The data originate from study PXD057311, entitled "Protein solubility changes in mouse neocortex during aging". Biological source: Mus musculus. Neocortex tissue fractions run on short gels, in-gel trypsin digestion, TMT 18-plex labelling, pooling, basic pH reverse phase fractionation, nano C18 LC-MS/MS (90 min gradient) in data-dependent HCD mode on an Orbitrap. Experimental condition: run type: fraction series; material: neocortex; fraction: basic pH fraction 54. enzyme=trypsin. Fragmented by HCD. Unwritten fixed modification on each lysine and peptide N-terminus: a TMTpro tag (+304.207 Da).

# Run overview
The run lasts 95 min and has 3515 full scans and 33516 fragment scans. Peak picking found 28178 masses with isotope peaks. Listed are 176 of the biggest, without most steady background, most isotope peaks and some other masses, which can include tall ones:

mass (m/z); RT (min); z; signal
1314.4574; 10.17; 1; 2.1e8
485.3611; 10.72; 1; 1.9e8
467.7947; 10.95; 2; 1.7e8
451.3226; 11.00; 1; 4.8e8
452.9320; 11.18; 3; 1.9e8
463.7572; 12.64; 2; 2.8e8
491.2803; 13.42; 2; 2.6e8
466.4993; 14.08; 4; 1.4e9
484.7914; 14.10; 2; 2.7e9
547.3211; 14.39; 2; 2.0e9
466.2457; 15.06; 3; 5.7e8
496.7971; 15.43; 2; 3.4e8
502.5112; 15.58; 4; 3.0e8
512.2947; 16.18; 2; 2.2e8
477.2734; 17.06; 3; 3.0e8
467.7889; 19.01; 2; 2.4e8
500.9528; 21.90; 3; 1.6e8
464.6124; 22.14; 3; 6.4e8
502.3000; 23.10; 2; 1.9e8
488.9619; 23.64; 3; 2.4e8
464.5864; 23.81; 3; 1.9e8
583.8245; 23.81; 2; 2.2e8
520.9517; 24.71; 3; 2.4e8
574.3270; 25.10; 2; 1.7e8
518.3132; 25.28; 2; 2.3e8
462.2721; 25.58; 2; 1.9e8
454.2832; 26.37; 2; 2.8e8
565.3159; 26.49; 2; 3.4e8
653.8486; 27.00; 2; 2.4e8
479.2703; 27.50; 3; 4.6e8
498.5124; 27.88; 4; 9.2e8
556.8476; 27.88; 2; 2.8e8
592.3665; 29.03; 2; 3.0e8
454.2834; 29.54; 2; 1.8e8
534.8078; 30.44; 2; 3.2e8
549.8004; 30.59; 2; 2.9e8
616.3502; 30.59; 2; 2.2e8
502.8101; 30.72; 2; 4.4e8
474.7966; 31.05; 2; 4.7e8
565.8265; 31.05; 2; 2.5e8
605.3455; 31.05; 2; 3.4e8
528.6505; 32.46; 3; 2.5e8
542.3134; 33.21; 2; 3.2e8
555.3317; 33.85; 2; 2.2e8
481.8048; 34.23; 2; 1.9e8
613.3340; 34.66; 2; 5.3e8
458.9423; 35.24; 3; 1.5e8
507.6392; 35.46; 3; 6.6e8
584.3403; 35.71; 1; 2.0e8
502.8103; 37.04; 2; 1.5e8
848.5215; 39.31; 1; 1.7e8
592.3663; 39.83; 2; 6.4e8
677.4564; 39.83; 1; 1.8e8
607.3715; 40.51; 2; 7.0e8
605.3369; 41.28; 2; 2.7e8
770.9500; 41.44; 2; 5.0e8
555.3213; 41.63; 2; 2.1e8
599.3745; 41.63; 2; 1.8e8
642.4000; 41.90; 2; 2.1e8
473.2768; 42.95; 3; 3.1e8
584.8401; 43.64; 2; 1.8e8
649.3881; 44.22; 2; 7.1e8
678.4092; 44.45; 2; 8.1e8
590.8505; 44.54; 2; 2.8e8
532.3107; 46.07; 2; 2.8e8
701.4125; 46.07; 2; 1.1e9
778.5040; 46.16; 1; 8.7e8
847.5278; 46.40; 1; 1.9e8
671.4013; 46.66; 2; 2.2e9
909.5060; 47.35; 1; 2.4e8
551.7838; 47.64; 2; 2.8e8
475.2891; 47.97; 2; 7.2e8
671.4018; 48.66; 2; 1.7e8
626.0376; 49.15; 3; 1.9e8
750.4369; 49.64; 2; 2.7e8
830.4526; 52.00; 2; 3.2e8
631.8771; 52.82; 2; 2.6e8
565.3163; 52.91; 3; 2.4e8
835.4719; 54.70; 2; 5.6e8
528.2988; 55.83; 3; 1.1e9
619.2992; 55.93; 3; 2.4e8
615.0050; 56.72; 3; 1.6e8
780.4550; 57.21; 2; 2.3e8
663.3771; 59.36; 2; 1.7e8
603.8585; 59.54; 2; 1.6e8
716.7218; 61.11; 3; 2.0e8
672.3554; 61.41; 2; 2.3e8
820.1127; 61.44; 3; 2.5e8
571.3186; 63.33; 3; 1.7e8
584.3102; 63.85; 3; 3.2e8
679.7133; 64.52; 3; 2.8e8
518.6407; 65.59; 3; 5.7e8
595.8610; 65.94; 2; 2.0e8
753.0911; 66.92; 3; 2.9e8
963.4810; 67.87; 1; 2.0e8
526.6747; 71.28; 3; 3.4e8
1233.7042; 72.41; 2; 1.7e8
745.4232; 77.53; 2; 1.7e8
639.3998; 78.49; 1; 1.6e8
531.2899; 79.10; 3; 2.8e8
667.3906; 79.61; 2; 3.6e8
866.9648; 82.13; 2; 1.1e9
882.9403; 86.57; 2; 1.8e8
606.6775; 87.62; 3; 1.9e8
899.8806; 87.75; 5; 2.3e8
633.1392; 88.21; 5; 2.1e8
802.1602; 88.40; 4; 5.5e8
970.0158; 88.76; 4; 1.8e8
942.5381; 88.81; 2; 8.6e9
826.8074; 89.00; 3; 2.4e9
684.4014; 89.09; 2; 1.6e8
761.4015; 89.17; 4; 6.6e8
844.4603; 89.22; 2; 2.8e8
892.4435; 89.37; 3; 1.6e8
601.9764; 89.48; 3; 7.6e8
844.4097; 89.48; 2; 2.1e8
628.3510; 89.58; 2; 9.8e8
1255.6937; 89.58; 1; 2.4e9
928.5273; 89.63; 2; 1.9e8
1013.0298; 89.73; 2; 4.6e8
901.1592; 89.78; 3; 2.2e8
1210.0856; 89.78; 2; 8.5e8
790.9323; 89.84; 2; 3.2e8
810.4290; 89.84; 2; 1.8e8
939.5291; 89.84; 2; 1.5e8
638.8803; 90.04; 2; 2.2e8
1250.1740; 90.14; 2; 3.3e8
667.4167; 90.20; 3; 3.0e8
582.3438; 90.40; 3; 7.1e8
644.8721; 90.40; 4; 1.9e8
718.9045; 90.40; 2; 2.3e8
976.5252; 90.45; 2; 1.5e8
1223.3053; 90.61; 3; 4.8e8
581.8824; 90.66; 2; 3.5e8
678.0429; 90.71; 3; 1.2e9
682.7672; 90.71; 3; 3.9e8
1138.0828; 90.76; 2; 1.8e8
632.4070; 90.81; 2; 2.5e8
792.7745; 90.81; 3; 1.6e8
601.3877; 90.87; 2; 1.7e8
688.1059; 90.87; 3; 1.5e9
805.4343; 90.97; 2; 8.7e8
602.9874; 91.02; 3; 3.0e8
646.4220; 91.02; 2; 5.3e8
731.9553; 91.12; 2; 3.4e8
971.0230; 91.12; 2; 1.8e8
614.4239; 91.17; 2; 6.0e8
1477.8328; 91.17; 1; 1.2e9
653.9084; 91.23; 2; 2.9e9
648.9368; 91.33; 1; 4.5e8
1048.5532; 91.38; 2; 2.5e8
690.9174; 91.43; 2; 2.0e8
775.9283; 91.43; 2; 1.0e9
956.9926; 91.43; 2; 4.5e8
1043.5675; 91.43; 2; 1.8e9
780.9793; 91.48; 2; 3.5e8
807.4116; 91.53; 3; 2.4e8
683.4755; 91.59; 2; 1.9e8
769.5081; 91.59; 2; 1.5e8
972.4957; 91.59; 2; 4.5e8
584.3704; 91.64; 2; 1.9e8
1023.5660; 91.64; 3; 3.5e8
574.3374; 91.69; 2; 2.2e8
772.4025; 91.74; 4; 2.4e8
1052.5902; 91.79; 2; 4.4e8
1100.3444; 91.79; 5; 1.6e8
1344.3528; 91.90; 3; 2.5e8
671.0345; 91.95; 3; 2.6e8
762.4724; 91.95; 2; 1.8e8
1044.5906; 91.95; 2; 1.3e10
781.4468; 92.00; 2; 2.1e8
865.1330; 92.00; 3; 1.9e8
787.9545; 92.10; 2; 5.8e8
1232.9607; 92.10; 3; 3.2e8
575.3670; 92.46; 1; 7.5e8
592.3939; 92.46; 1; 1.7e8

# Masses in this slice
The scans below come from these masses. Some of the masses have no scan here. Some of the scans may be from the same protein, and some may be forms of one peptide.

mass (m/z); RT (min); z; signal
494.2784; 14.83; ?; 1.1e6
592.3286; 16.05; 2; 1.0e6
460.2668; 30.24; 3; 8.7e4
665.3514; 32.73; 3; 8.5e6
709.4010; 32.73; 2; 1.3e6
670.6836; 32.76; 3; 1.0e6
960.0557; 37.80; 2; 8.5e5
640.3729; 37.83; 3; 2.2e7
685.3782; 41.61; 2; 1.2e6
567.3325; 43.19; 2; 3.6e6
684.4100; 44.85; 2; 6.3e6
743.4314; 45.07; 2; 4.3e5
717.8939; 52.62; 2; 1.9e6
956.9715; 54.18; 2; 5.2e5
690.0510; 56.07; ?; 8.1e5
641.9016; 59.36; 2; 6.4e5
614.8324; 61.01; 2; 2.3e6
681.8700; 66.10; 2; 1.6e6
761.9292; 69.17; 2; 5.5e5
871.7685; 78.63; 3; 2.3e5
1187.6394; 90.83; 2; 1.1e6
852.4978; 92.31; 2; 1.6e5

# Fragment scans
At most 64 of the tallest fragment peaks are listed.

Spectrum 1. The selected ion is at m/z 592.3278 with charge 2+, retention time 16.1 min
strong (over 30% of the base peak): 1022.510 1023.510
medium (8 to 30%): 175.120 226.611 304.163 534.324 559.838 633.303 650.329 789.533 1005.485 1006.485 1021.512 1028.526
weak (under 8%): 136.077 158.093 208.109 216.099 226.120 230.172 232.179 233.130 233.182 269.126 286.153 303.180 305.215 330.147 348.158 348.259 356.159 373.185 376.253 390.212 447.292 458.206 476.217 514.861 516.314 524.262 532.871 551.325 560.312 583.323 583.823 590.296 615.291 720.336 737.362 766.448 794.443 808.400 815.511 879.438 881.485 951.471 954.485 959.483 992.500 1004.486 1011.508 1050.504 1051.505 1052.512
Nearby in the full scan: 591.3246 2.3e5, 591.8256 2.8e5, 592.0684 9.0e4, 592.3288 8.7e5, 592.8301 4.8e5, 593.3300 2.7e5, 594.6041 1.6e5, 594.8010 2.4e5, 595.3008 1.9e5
Likeliest peptide: AASPYSQR [favoured, 80%]; other [outside chance, 20%]
Fragment assignments: {"175.120": "y1", "534.324": "b3", "633.303": "y5-NH3", "650.329": "y5", "794.443": "b5", "447.292": "b2", "808.400": "y7", "376.253": "b1", "286.153": "y2-NH3", "516.314": "b3-H2O", "158.093": "y1-NH3", "373.185": "y3-NH3", "737.362": "y6", "305.215": "intact tag", "720.336": "y6-NH3", "390.212": "y3", "766.448": "a5", "303.180": "y2", "136.077": "imm Y", "348.158": "int SPY", "992.500": "b7-NH3", "476.217": "int PYSQ", "583.823": "prec-H2O 2+ isotope", "330.147": "int SPY-H2O", "583.323": "prec-H2O 2+", "348.259": "a1"}

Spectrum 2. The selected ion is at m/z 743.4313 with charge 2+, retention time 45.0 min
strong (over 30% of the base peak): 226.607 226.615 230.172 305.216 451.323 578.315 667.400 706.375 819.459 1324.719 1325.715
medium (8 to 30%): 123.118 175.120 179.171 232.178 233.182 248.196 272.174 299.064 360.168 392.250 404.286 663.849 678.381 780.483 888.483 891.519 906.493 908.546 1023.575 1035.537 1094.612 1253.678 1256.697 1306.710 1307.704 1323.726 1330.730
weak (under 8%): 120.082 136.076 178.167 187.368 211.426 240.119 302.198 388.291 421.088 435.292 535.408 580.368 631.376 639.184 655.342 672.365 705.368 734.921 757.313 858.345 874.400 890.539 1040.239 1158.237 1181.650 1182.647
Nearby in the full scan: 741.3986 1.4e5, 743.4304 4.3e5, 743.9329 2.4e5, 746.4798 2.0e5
Likeliest peptide: SADQLSEK [secure, 99%]
From: Ankyrin repeat domain-containing protein 26 (Ankrd26, Q811D2)
Fragment assignments: {"578.315": "b3", "451.323": "y1", "667.400": "y3", "706.375": "b4", "819.459": "b5", "305.216": "intact tag", "908.546": "y5", "392.250": "b1", "906.493": "b6", "1094.612": "y7", "1035.537": "b7", "780.483": "y4", "891.519": "y5-NH3", "678.381": "a4", "888.483": "b6-H2O", "1023.575": "y6", "580.368": "y2", "734.921": "prec-NH3 2+", "435.292": "a2", "890.539": "y5-H2O"}

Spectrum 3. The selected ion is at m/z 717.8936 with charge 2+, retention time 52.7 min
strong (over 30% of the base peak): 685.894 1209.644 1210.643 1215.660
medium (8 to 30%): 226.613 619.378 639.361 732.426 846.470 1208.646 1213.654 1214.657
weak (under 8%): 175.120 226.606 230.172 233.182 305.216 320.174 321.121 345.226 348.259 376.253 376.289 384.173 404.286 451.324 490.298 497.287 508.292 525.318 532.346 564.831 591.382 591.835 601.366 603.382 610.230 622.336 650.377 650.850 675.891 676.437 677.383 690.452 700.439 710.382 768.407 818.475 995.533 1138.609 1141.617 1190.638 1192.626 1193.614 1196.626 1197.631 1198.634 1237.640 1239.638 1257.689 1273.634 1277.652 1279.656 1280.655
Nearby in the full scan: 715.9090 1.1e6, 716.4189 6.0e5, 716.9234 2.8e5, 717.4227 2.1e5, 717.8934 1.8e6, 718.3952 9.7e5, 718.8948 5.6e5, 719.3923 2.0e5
Likeliest peptide: ANLENPM[Oxidation]RLG [probable, 90%]
From: Pyruvate dehydrogenase protein X component, mitochondrial (Pdhx, Q8BKZ9)
Fragment assignments: {"685.894": "prec-CH4SO 2+", "846.470": "b5", "732.426": "b4", "639.361": "y6-CH4SO", "525.318": "y5-CH4SO", "490.298": "b2", "995.533": "y9-CH4SO", "818.475": "a5", "376.253": "b1", "305.216": "intact tag", "603.382": "b3", "345.226": "y3", "348.259": "a1", "768.407": "y7-CH4SO"}

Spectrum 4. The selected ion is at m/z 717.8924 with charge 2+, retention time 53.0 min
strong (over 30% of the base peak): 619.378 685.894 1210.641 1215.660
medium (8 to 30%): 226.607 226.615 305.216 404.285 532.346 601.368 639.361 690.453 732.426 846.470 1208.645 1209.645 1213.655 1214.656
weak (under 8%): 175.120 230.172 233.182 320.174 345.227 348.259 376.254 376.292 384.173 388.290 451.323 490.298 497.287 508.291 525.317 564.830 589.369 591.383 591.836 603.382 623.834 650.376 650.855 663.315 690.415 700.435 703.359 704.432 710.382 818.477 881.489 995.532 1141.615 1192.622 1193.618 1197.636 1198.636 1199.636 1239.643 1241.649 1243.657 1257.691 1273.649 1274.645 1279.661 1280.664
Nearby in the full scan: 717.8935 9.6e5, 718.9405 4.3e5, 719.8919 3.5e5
Same precursor as scan 3 and at about the same time. Shared peaks include scan 3's b1, b2, b3, b4, b5 and y3.
Likeliest peptide: ANLENPM[Oxidation]RLG [probable, 90%]
From: Pyruvate dehydrogenase protein X component, mitochondrial (Pdhx, Q8BKZ9)
Fragment assignments: {"685.894": "prec-CH4SO 2+", "846.470": "b5", "732.426": "b4", "639.361": "y6-CH4SO", "305.216": "intact tag", "818.477": "a5", "525.317": "y5-CH4SO", "490.298": "b2", "345.227": "y3", "603.382": "b3", "376.254": "b1", "995.532": "y9-CH4SO", "704.432": "a4", "703.359": "y6", "881.489": "y8-CH4SO", "348.259": "a1", "623.834": "b8 2+"}

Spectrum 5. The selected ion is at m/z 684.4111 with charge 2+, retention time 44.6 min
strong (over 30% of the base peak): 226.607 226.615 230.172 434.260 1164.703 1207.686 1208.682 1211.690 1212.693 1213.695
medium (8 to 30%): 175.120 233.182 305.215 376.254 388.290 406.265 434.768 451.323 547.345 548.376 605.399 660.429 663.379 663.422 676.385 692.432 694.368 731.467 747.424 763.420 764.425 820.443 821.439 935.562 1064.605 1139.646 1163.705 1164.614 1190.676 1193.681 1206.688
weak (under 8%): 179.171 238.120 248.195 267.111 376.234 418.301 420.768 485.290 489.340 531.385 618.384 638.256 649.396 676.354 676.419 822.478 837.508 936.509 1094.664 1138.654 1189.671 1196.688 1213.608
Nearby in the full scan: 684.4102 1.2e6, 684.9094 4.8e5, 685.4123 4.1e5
Likeliest peptide: ELESGPK [secure, 99%]
From: Hematopoietic lineage cell-specific protein (Hcls1, P49710)
Fragment assignments: {"434.260": "b1", "692.432": "y4", "605.399": "y3", "548.376": "y2", "676.385": "b3", "305.215": "intact tag", "451.323": "y1", "547.345": "b2", "763.420": "b4", "406.265": "a1", "820.443": "b5"}

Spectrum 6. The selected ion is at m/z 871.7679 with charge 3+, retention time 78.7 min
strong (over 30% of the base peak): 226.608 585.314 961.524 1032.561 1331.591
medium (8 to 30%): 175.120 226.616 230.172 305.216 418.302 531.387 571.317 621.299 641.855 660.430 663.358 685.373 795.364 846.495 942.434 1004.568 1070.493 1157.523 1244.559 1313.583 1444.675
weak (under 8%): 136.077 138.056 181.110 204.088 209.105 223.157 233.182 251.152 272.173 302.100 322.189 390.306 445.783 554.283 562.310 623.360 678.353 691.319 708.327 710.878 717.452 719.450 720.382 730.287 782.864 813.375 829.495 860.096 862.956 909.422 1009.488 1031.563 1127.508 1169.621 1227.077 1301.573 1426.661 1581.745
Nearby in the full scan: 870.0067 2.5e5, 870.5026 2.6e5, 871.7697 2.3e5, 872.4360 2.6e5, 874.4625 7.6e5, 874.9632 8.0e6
Likeliest peptide: LLEGEDAHLSSSQFSSGSQSSR [secure, 99%]
From: Keratin, type I cytoskeletal 14 (KRT14, P02533, Homo sapiens) (or a close relative), a common contaminant
Fragment assignments: {"1032.561": "b7", "1331.591": "y13", "961.524": "b6", "585.314": "b8 2+", "1444.675": "y14", "942.434": "y9", "1244.559": "y12", "660.430": "b3", "795.364": "y8", "175.120": "y1", "1157.523": "y11", "531.387": "b2", "685.373": "b10 2+", "641.855": "b9 2+", "1004.568": "a7", "1070.493": "y10", "846.495": "b5", "1313.583": "y13-H2O", "418.302": "b1", "621.299": "y6", "305.216": "intact tag", "181.110": "int AH-CO", "209.105": "int AH", "302.100": "int GED", "708.327": "y7", "1581.745": "y15", "251.152": "int HL", "717.452": "b4", "1426.661": "y14-H2O", "1169.621": "b8", "322.189": "int AHL", "782.864": "y15-NH3 2+", "223.157": "int HL-CO", "390.306": "a1"}

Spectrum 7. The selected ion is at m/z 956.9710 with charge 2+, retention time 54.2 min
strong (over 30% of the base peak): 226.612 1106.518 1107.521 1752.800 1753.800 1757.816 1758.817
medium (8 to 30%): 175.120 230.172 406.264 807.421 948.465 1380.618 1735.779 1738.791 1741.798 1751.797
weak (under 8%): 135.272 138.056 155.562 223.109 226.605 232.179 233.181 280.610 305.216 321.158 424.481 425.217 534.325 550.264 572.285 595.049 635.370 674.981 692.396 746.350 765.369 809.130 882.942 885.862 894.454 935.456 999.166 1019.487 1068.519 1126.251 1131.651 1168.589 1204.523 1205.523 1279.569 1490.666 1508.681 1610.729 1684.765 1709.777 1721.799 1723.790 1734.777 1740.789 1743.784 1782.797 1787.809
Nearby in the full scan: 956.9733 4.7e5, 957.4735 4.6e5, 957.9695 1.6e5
Likeliest peptide: TQTGDSSSVSSFSYR [secure, 99%]
From: GRIP1-associated protein 1 (Gripap1, Q8VD04)
Fragment assignments: {"1106.518": "y10", "175.120": "y1", "406.264": "b1", "807.421": "b5", "948.465": "prec-NH3 2+", "305.216": "intact tag", "746.350": "y6", "534.325": "b2", "425.217": "y3", "1068.519": "b8", "572.285": "y4", "1721.799": "b14-NH3", "321.158": "y2-NH3", "1019.487": "y9", "692.396": "b4", "635.370": "b3", "1204.523": "y11-NH3", "894.454": "b6"}

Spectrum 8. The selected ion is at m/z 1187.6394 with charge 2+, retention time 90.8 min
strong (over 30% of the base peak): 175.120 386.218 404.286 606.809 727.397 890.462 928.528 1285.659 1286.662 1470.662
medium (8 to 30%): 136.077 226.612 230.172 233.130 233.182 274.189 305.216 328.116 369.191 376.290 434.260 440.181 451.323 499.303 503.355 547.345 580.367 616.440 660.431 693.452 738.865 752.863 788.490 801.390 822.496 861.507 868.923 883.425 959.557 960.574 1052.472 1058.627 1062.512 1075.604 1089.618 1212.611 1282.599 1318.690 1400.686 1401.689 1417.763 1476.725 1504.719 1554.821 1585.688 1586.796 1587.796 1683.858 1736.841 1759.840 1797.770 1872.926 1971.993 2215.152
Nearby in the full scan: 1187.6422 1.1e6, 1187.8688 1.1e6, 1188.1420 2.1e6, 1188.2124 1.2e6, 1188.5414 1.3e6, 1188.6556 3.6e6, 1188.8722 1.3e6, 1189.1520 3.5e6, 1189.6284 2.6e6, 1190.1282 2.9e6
Likeliest peptide: VVLGDSVDGGGADQLGGVAEVR [probable, 90%]
From: Guided entry of tail-anchored proteins factor CAMLG (Camlg, P49070)
Fragment assignments: {"1286.662": "y14 isotope", "1285.659": "y14", "404.286": "b1", "928.528": "y9", "175.120": "y1", "503.355": "b2", "305.216": "intact tag", "376.290": "a1", "274.189": "y2", "616.440": "b3", "1401.689": "y15 isotope", "788.490": "b5", "1586.796": "y17", "1400.686": "y15", "1089.618": "b8"}

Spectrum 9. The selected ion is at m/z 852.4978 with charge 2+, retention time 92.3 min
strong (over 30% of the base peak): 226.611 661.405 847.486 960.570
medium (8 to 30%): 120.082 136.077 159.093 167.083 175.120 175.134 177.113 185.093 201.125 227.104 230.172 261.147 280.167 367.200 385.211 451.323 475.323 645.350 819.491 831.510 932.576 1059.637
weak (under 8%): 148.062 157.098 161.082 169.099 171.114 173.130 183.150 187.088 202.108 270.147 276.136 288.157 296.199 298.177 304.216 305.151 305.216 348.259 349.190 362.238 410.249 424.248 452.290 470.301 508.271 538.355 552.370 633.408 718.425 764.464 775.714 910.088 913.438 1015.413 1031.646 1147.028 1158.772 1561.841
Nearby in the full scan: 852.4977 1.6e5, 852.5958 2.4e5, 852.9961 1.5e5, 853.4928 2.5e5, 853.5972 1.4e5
Likeliest peptide: GLWWLVPSLSLE [secure, 99%]
From: Opalin (Opalin, Q7M750)
Fragment assignments: {"847.486": "b4", "661.405": "b3", "960.570": "b5", "475.323": "b2", "1059.637": "b6", "280.167": "int PSL-H2O", "159.093": "imm W", "645.350": "y6", "819.491": "a4", "385.211": "int PSLS", "932.576": "a5", "261.147": "y2", "305.216": "intact tag", "148.062": "y1", "298.177": "int PSL", "270.147": "int SLS-H2O", "633.408": "a3", "1031.646": "a6", "288.157": "int SLS", "362.238": "b1"}

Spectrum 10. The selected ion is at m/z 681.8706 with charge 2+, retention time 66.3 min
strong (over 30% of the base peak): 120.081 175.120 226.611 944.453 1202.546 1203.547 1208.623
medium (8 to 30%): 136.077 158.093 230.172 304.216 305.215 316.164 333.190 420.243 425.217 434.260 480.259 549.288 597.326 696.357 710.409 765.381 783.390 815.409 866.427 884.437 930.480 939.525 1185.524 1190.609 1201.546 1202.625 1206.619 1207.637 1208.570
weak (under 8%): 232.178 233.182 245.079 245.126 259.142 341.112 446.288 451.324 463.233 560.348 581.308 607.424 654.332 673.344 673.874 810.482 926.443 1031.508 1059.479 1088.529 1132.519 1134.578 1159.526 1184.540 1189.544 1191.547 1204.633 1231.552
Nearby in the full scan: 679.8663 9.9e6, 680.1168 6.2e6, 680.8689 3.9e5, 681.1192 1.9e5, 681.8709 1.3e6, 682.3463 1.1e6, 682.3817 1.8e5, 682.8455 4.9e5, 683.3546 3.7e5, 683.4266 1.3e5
Likeliest peptide: EYIVEYSR [probable, 90%]
From: Sortilin-related receptor (Sorl1, O88307)
Fragment assignments: {"175.120": "y1", "158.093": "y1-NH3", "136.077": "imm Y", "425.217": "y3", "434.260": "b1", "710.409": "b3", "305.215": "intact tag", "597.326": "b2", "245.126": "y2-NH3"}
Likely interfering peptide: DEFSTFGTR, 2+, precursor 682.35. Ions: y3 333.190, y4 480.259, b2 549.288, y5 581.308, b3 696.357, b4 783.390, y7 815.409, b5 884.437, y8 944.453, b6 1031.508, b7 1088.529

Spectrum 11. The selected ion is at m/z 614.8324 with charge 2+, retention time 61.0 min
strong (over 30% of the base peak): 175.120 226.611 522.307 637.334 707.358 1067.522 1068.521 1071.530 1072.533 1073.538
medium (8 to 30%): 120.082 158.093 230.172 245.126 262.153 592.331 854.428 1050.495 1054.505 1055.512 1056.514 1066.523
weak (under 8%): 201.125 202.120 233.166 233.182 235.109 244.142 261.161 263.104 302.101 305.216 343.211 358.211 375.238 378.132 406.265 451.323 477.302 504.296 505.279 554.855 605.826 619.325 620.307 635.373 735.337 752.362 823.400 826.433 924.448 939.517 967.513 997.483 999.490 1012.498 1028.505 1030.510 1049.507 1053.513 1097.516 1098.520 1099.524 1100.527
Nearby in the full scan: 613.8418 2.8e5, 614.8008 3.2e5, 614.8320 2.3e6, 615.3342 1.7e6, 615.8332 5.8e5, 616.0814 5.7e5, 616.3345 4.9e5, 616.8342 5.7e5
Likeliest peptide: TADDFLSR [secure, 99%]
From: Cyclin-H (Ccnh, Q61458)
Fragment assignments: {"522.307": "y4", "637.334": "y5", "707.358": "b4", "175.120": "y1", "854.428": "b5", "120.082": "imm F", "245.126": "y2-NH3", "592.331": "b3", "158.093": "y1-NH3", "262.153": "y2", "967.513": "b6", "358.211": "y3-NH3", "406.265": "b1", "823.400": "y7", "375.238": "y3", "752.362": "y6", "504.296": "y4-H2O", "305.216": "intact tag", "477.302": "b2", "826.433": "a5", "620.307": "y5-NH3", "244.142": "y2-H2O", "235.109": "int DF-CO", "263.104": "int DF", "378.132": "int DDF", "735.337": "y6-NH3", "302.101": "int ADD", "505.279": "y4-NH3", "939.517": "a6", "233.166": "int FL-CO", "605.826": "prec-H2O 2+", "261.161": "int FL", "201.125": "int LS", "619.325": "y5-H2O"}

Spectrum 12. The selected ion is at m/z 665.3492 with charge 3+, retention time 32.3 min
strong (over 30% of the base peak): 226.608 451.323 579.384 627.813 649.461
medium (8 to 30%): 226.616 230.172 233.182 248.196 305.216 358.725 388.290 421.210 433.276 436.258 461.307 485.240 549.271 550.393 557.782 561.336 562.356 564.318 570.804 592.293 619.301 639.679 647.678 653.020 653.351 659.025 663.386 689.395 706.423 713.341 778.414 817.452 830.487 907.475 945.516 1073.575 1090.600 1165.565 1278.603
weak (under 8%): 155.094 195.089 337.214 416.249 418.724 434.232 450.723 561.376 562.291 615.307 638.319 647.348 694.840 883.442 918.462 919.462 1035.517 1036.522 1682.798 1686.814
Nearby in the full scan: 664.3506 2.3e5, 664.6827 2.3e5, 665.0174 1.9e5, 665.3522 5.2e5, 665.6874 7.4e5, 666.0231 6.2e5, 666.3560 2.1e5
Likeliest peptide: MQVDQEEGGHQK [secure, 99%]
From: Heat shock 70 kDa protein 4L (Hspa4l, P48722)
Fragment assignments: {"451.323": "y1", "579.384": "y2", "778.414": "b4", "564.318": "b2", "305.216": "intact tag", "436.258": "b1", "663.386": "b3", "1278.603": "b9", "358.725": "y3 2+", "830.487": "y5", "562.356": "y2-NH3", "1035.517": "b6"}

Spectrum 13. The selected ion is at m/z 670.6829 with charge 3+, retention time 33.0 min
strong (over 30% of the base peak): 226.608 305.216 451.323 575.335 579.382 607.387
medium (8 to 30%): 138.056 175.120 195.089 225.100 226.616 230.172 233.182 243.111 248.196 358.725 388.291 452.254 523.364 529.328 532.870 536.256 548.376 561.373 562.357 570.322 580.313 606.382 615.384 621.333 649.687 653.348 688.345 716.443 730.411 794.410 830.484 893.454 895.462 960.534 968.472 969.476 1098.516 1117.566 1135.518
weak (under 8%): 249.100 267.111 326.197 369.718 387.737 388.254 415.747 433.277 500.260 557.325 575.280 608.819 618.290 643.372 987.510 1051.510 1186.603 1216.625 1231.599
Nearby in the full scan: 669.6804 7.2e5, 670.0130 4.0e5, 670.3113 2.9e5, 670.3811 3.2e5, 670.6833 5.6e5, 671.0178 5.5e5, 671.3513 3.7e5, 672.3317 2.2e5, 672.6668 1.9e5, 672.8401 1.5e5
Compared with scan 12, this peptide measures about 16.00 Da heavier. Shared peaks include that scan's y1, y2, y3 2+ and y5. Shifted by that mass: scan 12's b1 to 452.254, b2 to 580.313, b4 to 794.410, b6 to 1051.510.
Likeliest peptide: M[Oxidation]QVDQEEGGHQK [secure, 99%]
From: Heat shock 70 kDa protein 4L (Hspa4l, P48722)
Fragment assignments: {"451.323": "y1", "579.382": "y2", "305.216": "intact tag", "730.411": "b4-CH4SO", "358.725": "y3 2+", "452.254": "b1", "794.410": "b4", "830.484": "y5", "615.384": "b3-CH4SO", "562.357": "y2-NH3", "716.443": "y3", "580.313": "b2", "561.373": "y2-H2O", "415.747": "y5 2+", "1216.625": "y8", "987.510": "b6-CH4SO", "1051.510": "b6", "608.819": "y8 2+"}

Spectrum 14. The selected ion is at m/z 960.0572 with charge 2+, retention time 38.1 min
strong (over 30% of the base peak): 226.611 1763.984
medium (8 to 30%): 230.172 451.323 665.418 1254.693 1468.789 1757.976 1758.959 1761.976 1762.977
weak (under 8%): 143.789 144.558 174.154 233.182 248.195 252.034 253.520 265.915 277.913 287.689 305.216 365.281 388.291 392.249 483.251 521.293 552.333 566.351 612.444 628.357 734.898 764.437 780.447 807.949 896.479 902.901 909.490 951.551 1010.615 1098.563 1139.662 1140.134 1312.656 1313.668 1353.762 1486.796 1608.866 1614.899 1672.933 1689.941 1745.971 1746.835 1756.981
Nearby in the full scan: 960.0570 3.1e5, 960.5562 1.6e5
Likeliest peptide: SEGKEDVDK [secure, 99%]
From: Heat shock 70 kDa protein 4L (Hspa4l, P48722)
Fragment assignments: {"451.323": "y1", "1468.789": "b8", "1254.693": "b6", "665.418": "y3", "305.216": "intact tag", "1139.662": "b5", "1010.615": "b4", "1353.762": "b7", "734.898": "b8 2+", "566.351": "y2", "392.249": "b1", "521.293": "b2", "780.447": "y4", "764.437": "y8 2+", "909.490": "y5"}

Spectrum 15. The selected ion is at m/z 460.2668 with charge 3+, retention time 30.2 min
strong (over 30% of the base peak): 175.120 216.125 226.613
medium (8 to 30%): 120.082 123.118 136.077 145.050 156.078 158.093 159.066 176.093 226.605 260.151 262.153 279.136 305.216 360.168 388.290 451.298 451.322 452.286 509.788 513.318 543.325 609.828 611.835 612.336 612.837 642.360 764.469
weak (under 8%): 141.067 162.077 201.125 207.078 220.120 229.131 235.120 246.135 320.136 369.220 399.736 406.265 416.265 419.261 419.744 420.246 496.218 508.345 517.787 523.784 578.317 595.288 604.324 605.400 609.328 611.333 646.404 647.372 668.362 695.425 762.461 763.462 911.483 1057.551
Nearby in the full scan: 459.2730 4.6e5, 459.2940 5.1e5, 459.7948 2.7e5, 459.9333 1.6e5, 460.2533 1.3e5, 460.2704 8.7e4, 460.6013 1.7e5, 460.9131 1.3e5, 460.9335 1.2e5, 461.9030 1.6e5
Likeliest peptide: FEREPAVAR [secure, 99%]
From: Islet cell autoantigen 1-like protein (Ica1l, Q3TY65)
Fragment assignments: {"175.120": "y1", "513.318": "y5", "305.216": "intact tag", "158.093": "y1-NH3", "120.082": "imm F", "642.360": "y6", "452.286": "b1", "399.736": "y7 2+", "369.220": "b3 2+", "517.787": "b6 2+", "229.131": "y2-NH3", "416.265": "y4"}

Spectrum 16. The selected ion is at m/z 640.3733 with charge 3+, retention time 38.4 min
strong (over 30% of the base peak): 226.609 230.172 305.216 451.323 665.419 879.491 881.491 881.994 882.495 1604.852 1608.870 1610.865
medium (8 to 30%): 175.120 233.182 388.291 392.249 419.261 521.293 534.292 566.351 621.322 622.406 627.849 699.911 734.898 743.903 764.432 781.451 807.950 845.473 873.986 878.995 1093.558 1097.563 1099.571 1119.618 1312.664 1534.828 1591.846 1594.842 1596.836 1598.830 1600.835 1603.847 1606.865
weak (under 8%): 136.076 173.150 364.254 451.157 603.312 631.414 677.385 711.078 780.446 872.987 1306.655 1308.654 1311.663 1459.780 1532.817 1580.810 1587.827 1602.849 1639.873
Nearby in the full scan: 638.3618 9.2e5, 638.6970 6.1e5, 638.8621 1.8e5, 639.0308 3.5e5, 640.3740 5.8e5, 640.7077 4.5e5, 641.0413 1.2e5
Same neutral mass as scan 14, at another charge and at about the same time. The peaks in common include scan 14's b1, b2, b8 2+, y1, y2, y3, y4 and y8 2+.
Likeliest peptide: SEGKEDVDK [secure, 99%]
From: Heat shock 70 kDa protein 4L (Hspa4l, P48722)
Fragment assignments: {"451.323": "y1", "305.216": "intact tag", "665.419": "y3", "627.849": "b6 2+", "566.351": "y2", "734.898": "b8 2+", "392.249": "b1", "521.293": "b2", "764.432": "y8 2+", "699.911": "y7 2+", "780.446": "y4", "677.385": "b7 2+", "364.254": "a1"}

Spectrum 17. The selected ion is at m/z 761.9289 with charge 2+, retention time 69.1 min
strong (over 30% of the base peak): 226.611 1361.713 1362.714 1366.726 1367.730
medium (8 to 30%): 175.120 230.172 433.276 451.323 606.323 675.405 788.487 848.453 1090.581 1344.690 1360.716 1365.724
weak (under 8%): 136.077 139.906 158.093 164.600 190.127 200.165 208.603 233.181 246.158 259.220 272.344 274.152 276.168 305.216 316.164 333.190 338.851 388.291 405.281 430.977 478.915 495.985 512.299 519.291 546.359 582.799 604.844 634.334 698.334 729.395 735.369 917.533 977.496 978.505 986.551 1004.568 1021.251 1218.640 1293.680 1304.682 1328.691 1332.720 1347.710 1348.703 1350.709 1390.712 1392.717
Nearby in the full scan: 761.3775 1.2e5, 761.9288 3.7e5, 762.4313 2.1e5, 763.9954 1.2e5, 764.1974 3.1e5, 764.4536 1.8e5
Likeliest peptide: QLELESVSSAR [secure, 99%]
From: SH2B adapter protein 3 (Sh2b3, O09039)
Fragment assignments: {"606.323": "y6", "175.120": "y1", "1090.581": "y10", "675.405": "b3", "848.453": "y8", "433.276": "b1", "788.487": "b4", "917.533": "b5", "305.216": "intact tag", "158.093": "y1-NH3", "735.369": "y7", "1004.568": "b6", "546.359": "b2", "246.158": "y2", "977.496": "y9", "519.291": "y5", "986.551": "b6-H2O", "333.190": "y3", "316.164": "y3-NH3", "405.281": "a1"}

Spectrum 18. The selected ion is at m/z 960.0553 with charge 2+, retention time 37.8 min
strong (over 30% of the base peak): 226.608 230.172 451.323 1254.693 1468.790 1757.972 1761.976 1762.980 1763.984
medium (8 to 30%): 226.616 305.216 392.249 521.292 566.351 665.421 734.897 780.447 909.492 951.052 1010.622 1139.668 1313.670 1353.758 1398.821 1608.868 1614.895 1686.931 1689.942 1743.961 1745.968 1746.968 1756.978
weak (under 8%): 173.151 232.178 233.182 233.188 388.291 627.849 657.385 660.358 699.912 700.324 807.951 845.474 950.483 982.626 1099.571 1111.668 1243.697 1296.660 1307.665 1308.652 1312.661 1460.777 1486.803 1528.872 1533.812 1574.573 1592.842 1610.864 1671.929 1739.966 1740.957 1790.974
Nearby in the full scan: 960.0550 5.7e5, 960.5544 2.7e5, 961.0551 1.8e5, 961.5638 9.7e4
Same neutral mass as scan 16, in a different charge state. Recurring here: scan 16's b2, b6 2+, b8 2+, y1, y2, y3, y4 and y7 2+.
Likeliest peptide: SEGKEDVDK [secure, 99%]
From: Heat shock 70 kDa protein 4L (Hspa4l, P48722)
Fragment assignments: {"451.323": "y1", "1254.693": "b6", "1468.790": "b8", "665.421": "y3", "305.216": "intact tag", "951.052": "prec-H2O 2+", "1010.622": "b4", "734.897": "b8 2+", "780.447": "y4", "1139.668": "b5", "566.351": "y2", "521.292": "b2", "392.249": "b1", "1398.821": "y7", "909.492": "y5", "1353.758": "b7", "982.626": "a4", "627.849": "b6 2+", "699.912": "y7 2+", "1111.668": "a5"}

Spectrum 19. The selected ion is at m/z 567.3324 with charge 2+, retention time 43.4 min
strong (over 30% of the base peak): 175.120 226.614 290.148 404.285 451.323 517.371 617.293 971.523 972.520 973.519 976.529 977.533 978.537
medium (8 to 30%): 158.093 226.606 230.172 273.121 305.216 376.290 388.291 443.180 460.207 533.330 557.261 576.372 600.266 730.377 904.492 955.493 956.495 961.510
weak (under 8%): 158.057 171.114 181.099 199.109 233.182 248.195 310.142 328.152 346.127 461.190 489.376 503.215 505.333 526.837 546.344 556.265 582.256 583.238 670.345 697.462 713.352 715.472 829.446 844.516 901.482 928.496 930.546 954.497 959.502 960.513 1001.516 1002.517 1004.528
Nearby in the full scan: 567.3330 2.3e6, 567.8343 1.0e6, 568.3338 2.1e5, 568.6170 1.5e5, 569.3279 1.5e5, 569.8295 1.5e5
Likeliest peptide: VIPTEDR [uncertain, 50%]; VLPTEDR [uncertain, 50%]
From: Leucine rich adaptor protein 1 (Lurap1, Q9D6I9) (or a close relative)
Fragment assignments (best match): {"175.120": "y1", "404.285": "b1", "517.371": "b2", "290.148": "y2", "617.293": "y5", "600.266": "y5-NH3", "305.216": "intact tag", "376.290": "a1", "158.093": "y1-NH3", "730.377": "y6", "443.180": "int PTED", "273.121": "y2-NH3", "713.352": "y6-NH3", "310.142": "int PTE-H2O", "328.152": "int PTE", "844.516": "b5", "715.472": "b4", "489.376": "a2", "697.462": "b4-H2O", "503.215": "y4-NH3", "346.127": "int TED"}

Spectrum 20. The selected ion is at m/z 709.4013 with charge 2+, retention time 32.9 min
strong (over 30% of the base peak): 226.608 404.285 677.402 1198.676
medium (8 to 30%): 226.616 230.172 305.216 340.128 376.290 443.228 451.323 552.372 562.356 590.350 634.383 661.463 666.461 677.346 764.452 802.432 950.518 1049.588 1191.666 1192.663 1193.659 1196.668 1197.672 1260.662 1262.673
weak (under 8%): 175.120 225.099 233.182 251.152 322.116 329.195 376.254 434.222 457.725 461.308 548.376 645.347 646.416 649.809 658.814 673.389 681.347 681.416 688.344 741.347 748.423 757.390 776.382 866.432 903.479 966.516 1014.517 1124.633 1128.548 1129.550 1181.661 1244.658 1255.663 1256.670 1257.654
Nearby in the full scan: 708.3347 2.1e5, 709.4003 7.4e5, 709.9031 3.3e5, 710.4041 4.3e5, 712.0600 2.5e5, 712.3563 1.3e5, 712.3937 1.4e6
Likeliest peptide: VGEM[Oxidation]ETK [secure, 99%]
From: KH domain-containing RNA-binding protein QKI (Qki, Q9QYS9)
Fragment assignments: {"677.402": "prec-CH4SO 2+", "404.285": "b1", "950.518": "y6-CH4SO", "305.216": "intact tag", "451.323": "y1", "376.290": "a1", "590.350": "b3", "552.372": "y2", "764.452": "y4-CH4SO", "562.356": "a3", "802.432": "b5-CH4SO", "1014.517": "y6", "681.416": "y3", "461.308": "b2", "866.432": "b5", "903.479": "b6-CH4SO", "673.389": "b4-CH4SO"}

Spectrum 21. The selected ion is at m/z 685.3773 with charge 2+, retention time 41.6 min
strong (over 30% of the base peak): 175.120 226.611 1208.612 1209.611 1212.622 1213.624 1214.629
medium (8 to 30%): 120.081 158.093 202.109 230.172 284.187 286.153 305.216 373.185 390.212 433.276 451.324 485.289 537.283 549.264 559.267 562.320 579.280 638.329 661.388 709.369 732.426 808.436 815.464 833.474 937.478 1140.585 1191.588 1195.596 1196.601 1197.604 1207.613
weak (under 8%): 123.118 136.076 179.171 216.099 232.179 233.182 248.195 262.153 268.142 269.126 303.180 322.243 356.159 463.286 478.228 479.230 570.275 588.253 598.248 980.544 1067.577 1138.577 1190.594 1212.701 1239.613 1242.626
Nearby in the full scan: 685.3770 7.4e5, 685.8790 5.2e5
Likeliest peptide: QEVATFSQR [secure, 99%]
From: Islet cell autoantigen 1-like protein (Ica1l, Q3TY65)
Fragment assignments: {"175.120": "y1", "732.426": "b4", "562.320": "b2", "808.436": "y7", "120.081": "imm F", "833.474": "b5", "661.388": "b3", "937.478": "y8", "537.283": "y4", "373.185": "y3-NH3", "305.216": "intact tag", "433.276": "b1", "709.369": "y6", "286.153": "y2-NH3", "638.329": "y5", "390.212": "y3", "815.464": "b5-H2O", "158.093": "y1-NH3", "303.180": "y2", "1067.577": "b7", "980.544": "b6"}

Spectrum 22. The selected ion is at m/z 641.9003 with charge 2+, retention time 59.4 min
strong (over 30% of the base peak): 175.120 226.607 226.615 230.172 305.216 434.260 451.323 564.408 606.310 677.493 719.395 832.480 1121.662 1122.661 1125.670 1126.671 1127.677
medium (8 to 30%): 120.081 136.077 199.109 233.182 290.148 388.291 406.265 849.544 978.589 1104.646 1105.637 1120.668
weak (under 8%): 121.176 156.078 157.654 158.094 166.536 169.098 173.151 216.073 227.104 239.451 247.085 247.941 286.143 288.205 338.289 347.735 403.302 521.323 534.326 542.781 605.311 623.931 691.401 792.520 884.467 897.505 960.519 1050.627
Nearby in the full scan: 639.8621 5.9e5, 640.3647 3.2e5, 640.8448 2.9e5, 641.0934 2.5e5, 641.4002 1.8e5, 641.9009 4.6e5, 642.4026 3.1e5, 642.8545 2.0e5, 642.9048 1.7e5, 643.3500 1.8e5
Likeliest peptide: not identified

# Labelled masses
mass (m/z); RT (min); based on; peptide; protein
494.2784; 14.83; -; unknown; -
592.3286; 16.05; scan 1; AASPYSQR (uncertain); -
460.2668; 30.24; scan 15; FEREPAVAR; Ica1l
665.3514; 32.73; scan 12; MQVDQEEGGHQK; Hspa4l
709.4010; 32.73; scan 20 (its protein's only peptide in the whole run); VGEM[Oxidation]ETK; Qki (rests on one peptide)
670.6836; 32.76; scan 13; M[Oxidation]QVDQEEGGHQK; Hspa4l
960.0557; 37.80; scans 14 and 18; SEGKEDVDK; Hspa4l
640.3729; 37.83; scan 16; SEGKEDVDK; Hspa4l
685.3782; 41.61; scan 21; QEVATFSQR; Ica1l
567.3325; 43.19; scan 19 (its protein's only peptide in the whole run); VIPTEDR (I or L uncertain); Lurap1 (or a close relative) (rests on one peptide)
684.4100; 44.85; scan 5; ELESGPK; Hcls1
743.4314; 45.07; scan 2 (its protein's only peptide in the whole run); SADQLSEK; Ankrd26 (rests on one peptide)
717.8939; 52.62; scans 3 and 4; ANLENPM[Oxidation]RLG; Pdhx
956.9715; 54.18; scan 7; TQTGDSSSVSSFSYR; Gripap1
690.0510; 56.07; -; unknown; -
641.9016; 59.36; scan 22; unknown; -
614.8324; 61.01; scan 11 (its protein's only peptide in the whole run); TADDFLSR; Ccnh (rests on one peptide)
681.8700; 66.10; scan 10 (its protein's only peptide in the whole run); EYIVEYSR; Sorl1 (rests on one peptide)
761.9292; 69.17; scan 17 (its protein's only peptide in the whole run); QLELESVSSAR; Sh2b3 (rests on one peptide)
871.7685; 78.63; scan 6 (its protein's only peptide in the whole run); LLEGEDAHLSSSQFSSGSQSSR; KRT14 of Homo sapiens (or a close relative), a contaminant (rests on one peptide)
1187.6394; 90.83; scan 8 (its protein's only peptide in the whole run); VVLGDSVDGGGADQLGGVAEVR; Camlg (rests on one peptide)
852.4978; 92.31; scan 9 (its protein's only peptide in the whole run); GLWWLVPSLSLE; Opalin (rests on one peptide)

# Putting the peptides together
- Scans 12, 13, 14, 16 and 18: 2 peptides of Heat shock 70 kDa protein 4L (Hspa4l, P48722). These scans cover residues 519-539 of its 838 residues.
- Scans 15 and 21: 2 peptides of Islet cell autoantigen 1-like protein (Ica1l, Q3TY65). These scans cover residues 132-140 and 302-310 of its 431 residues.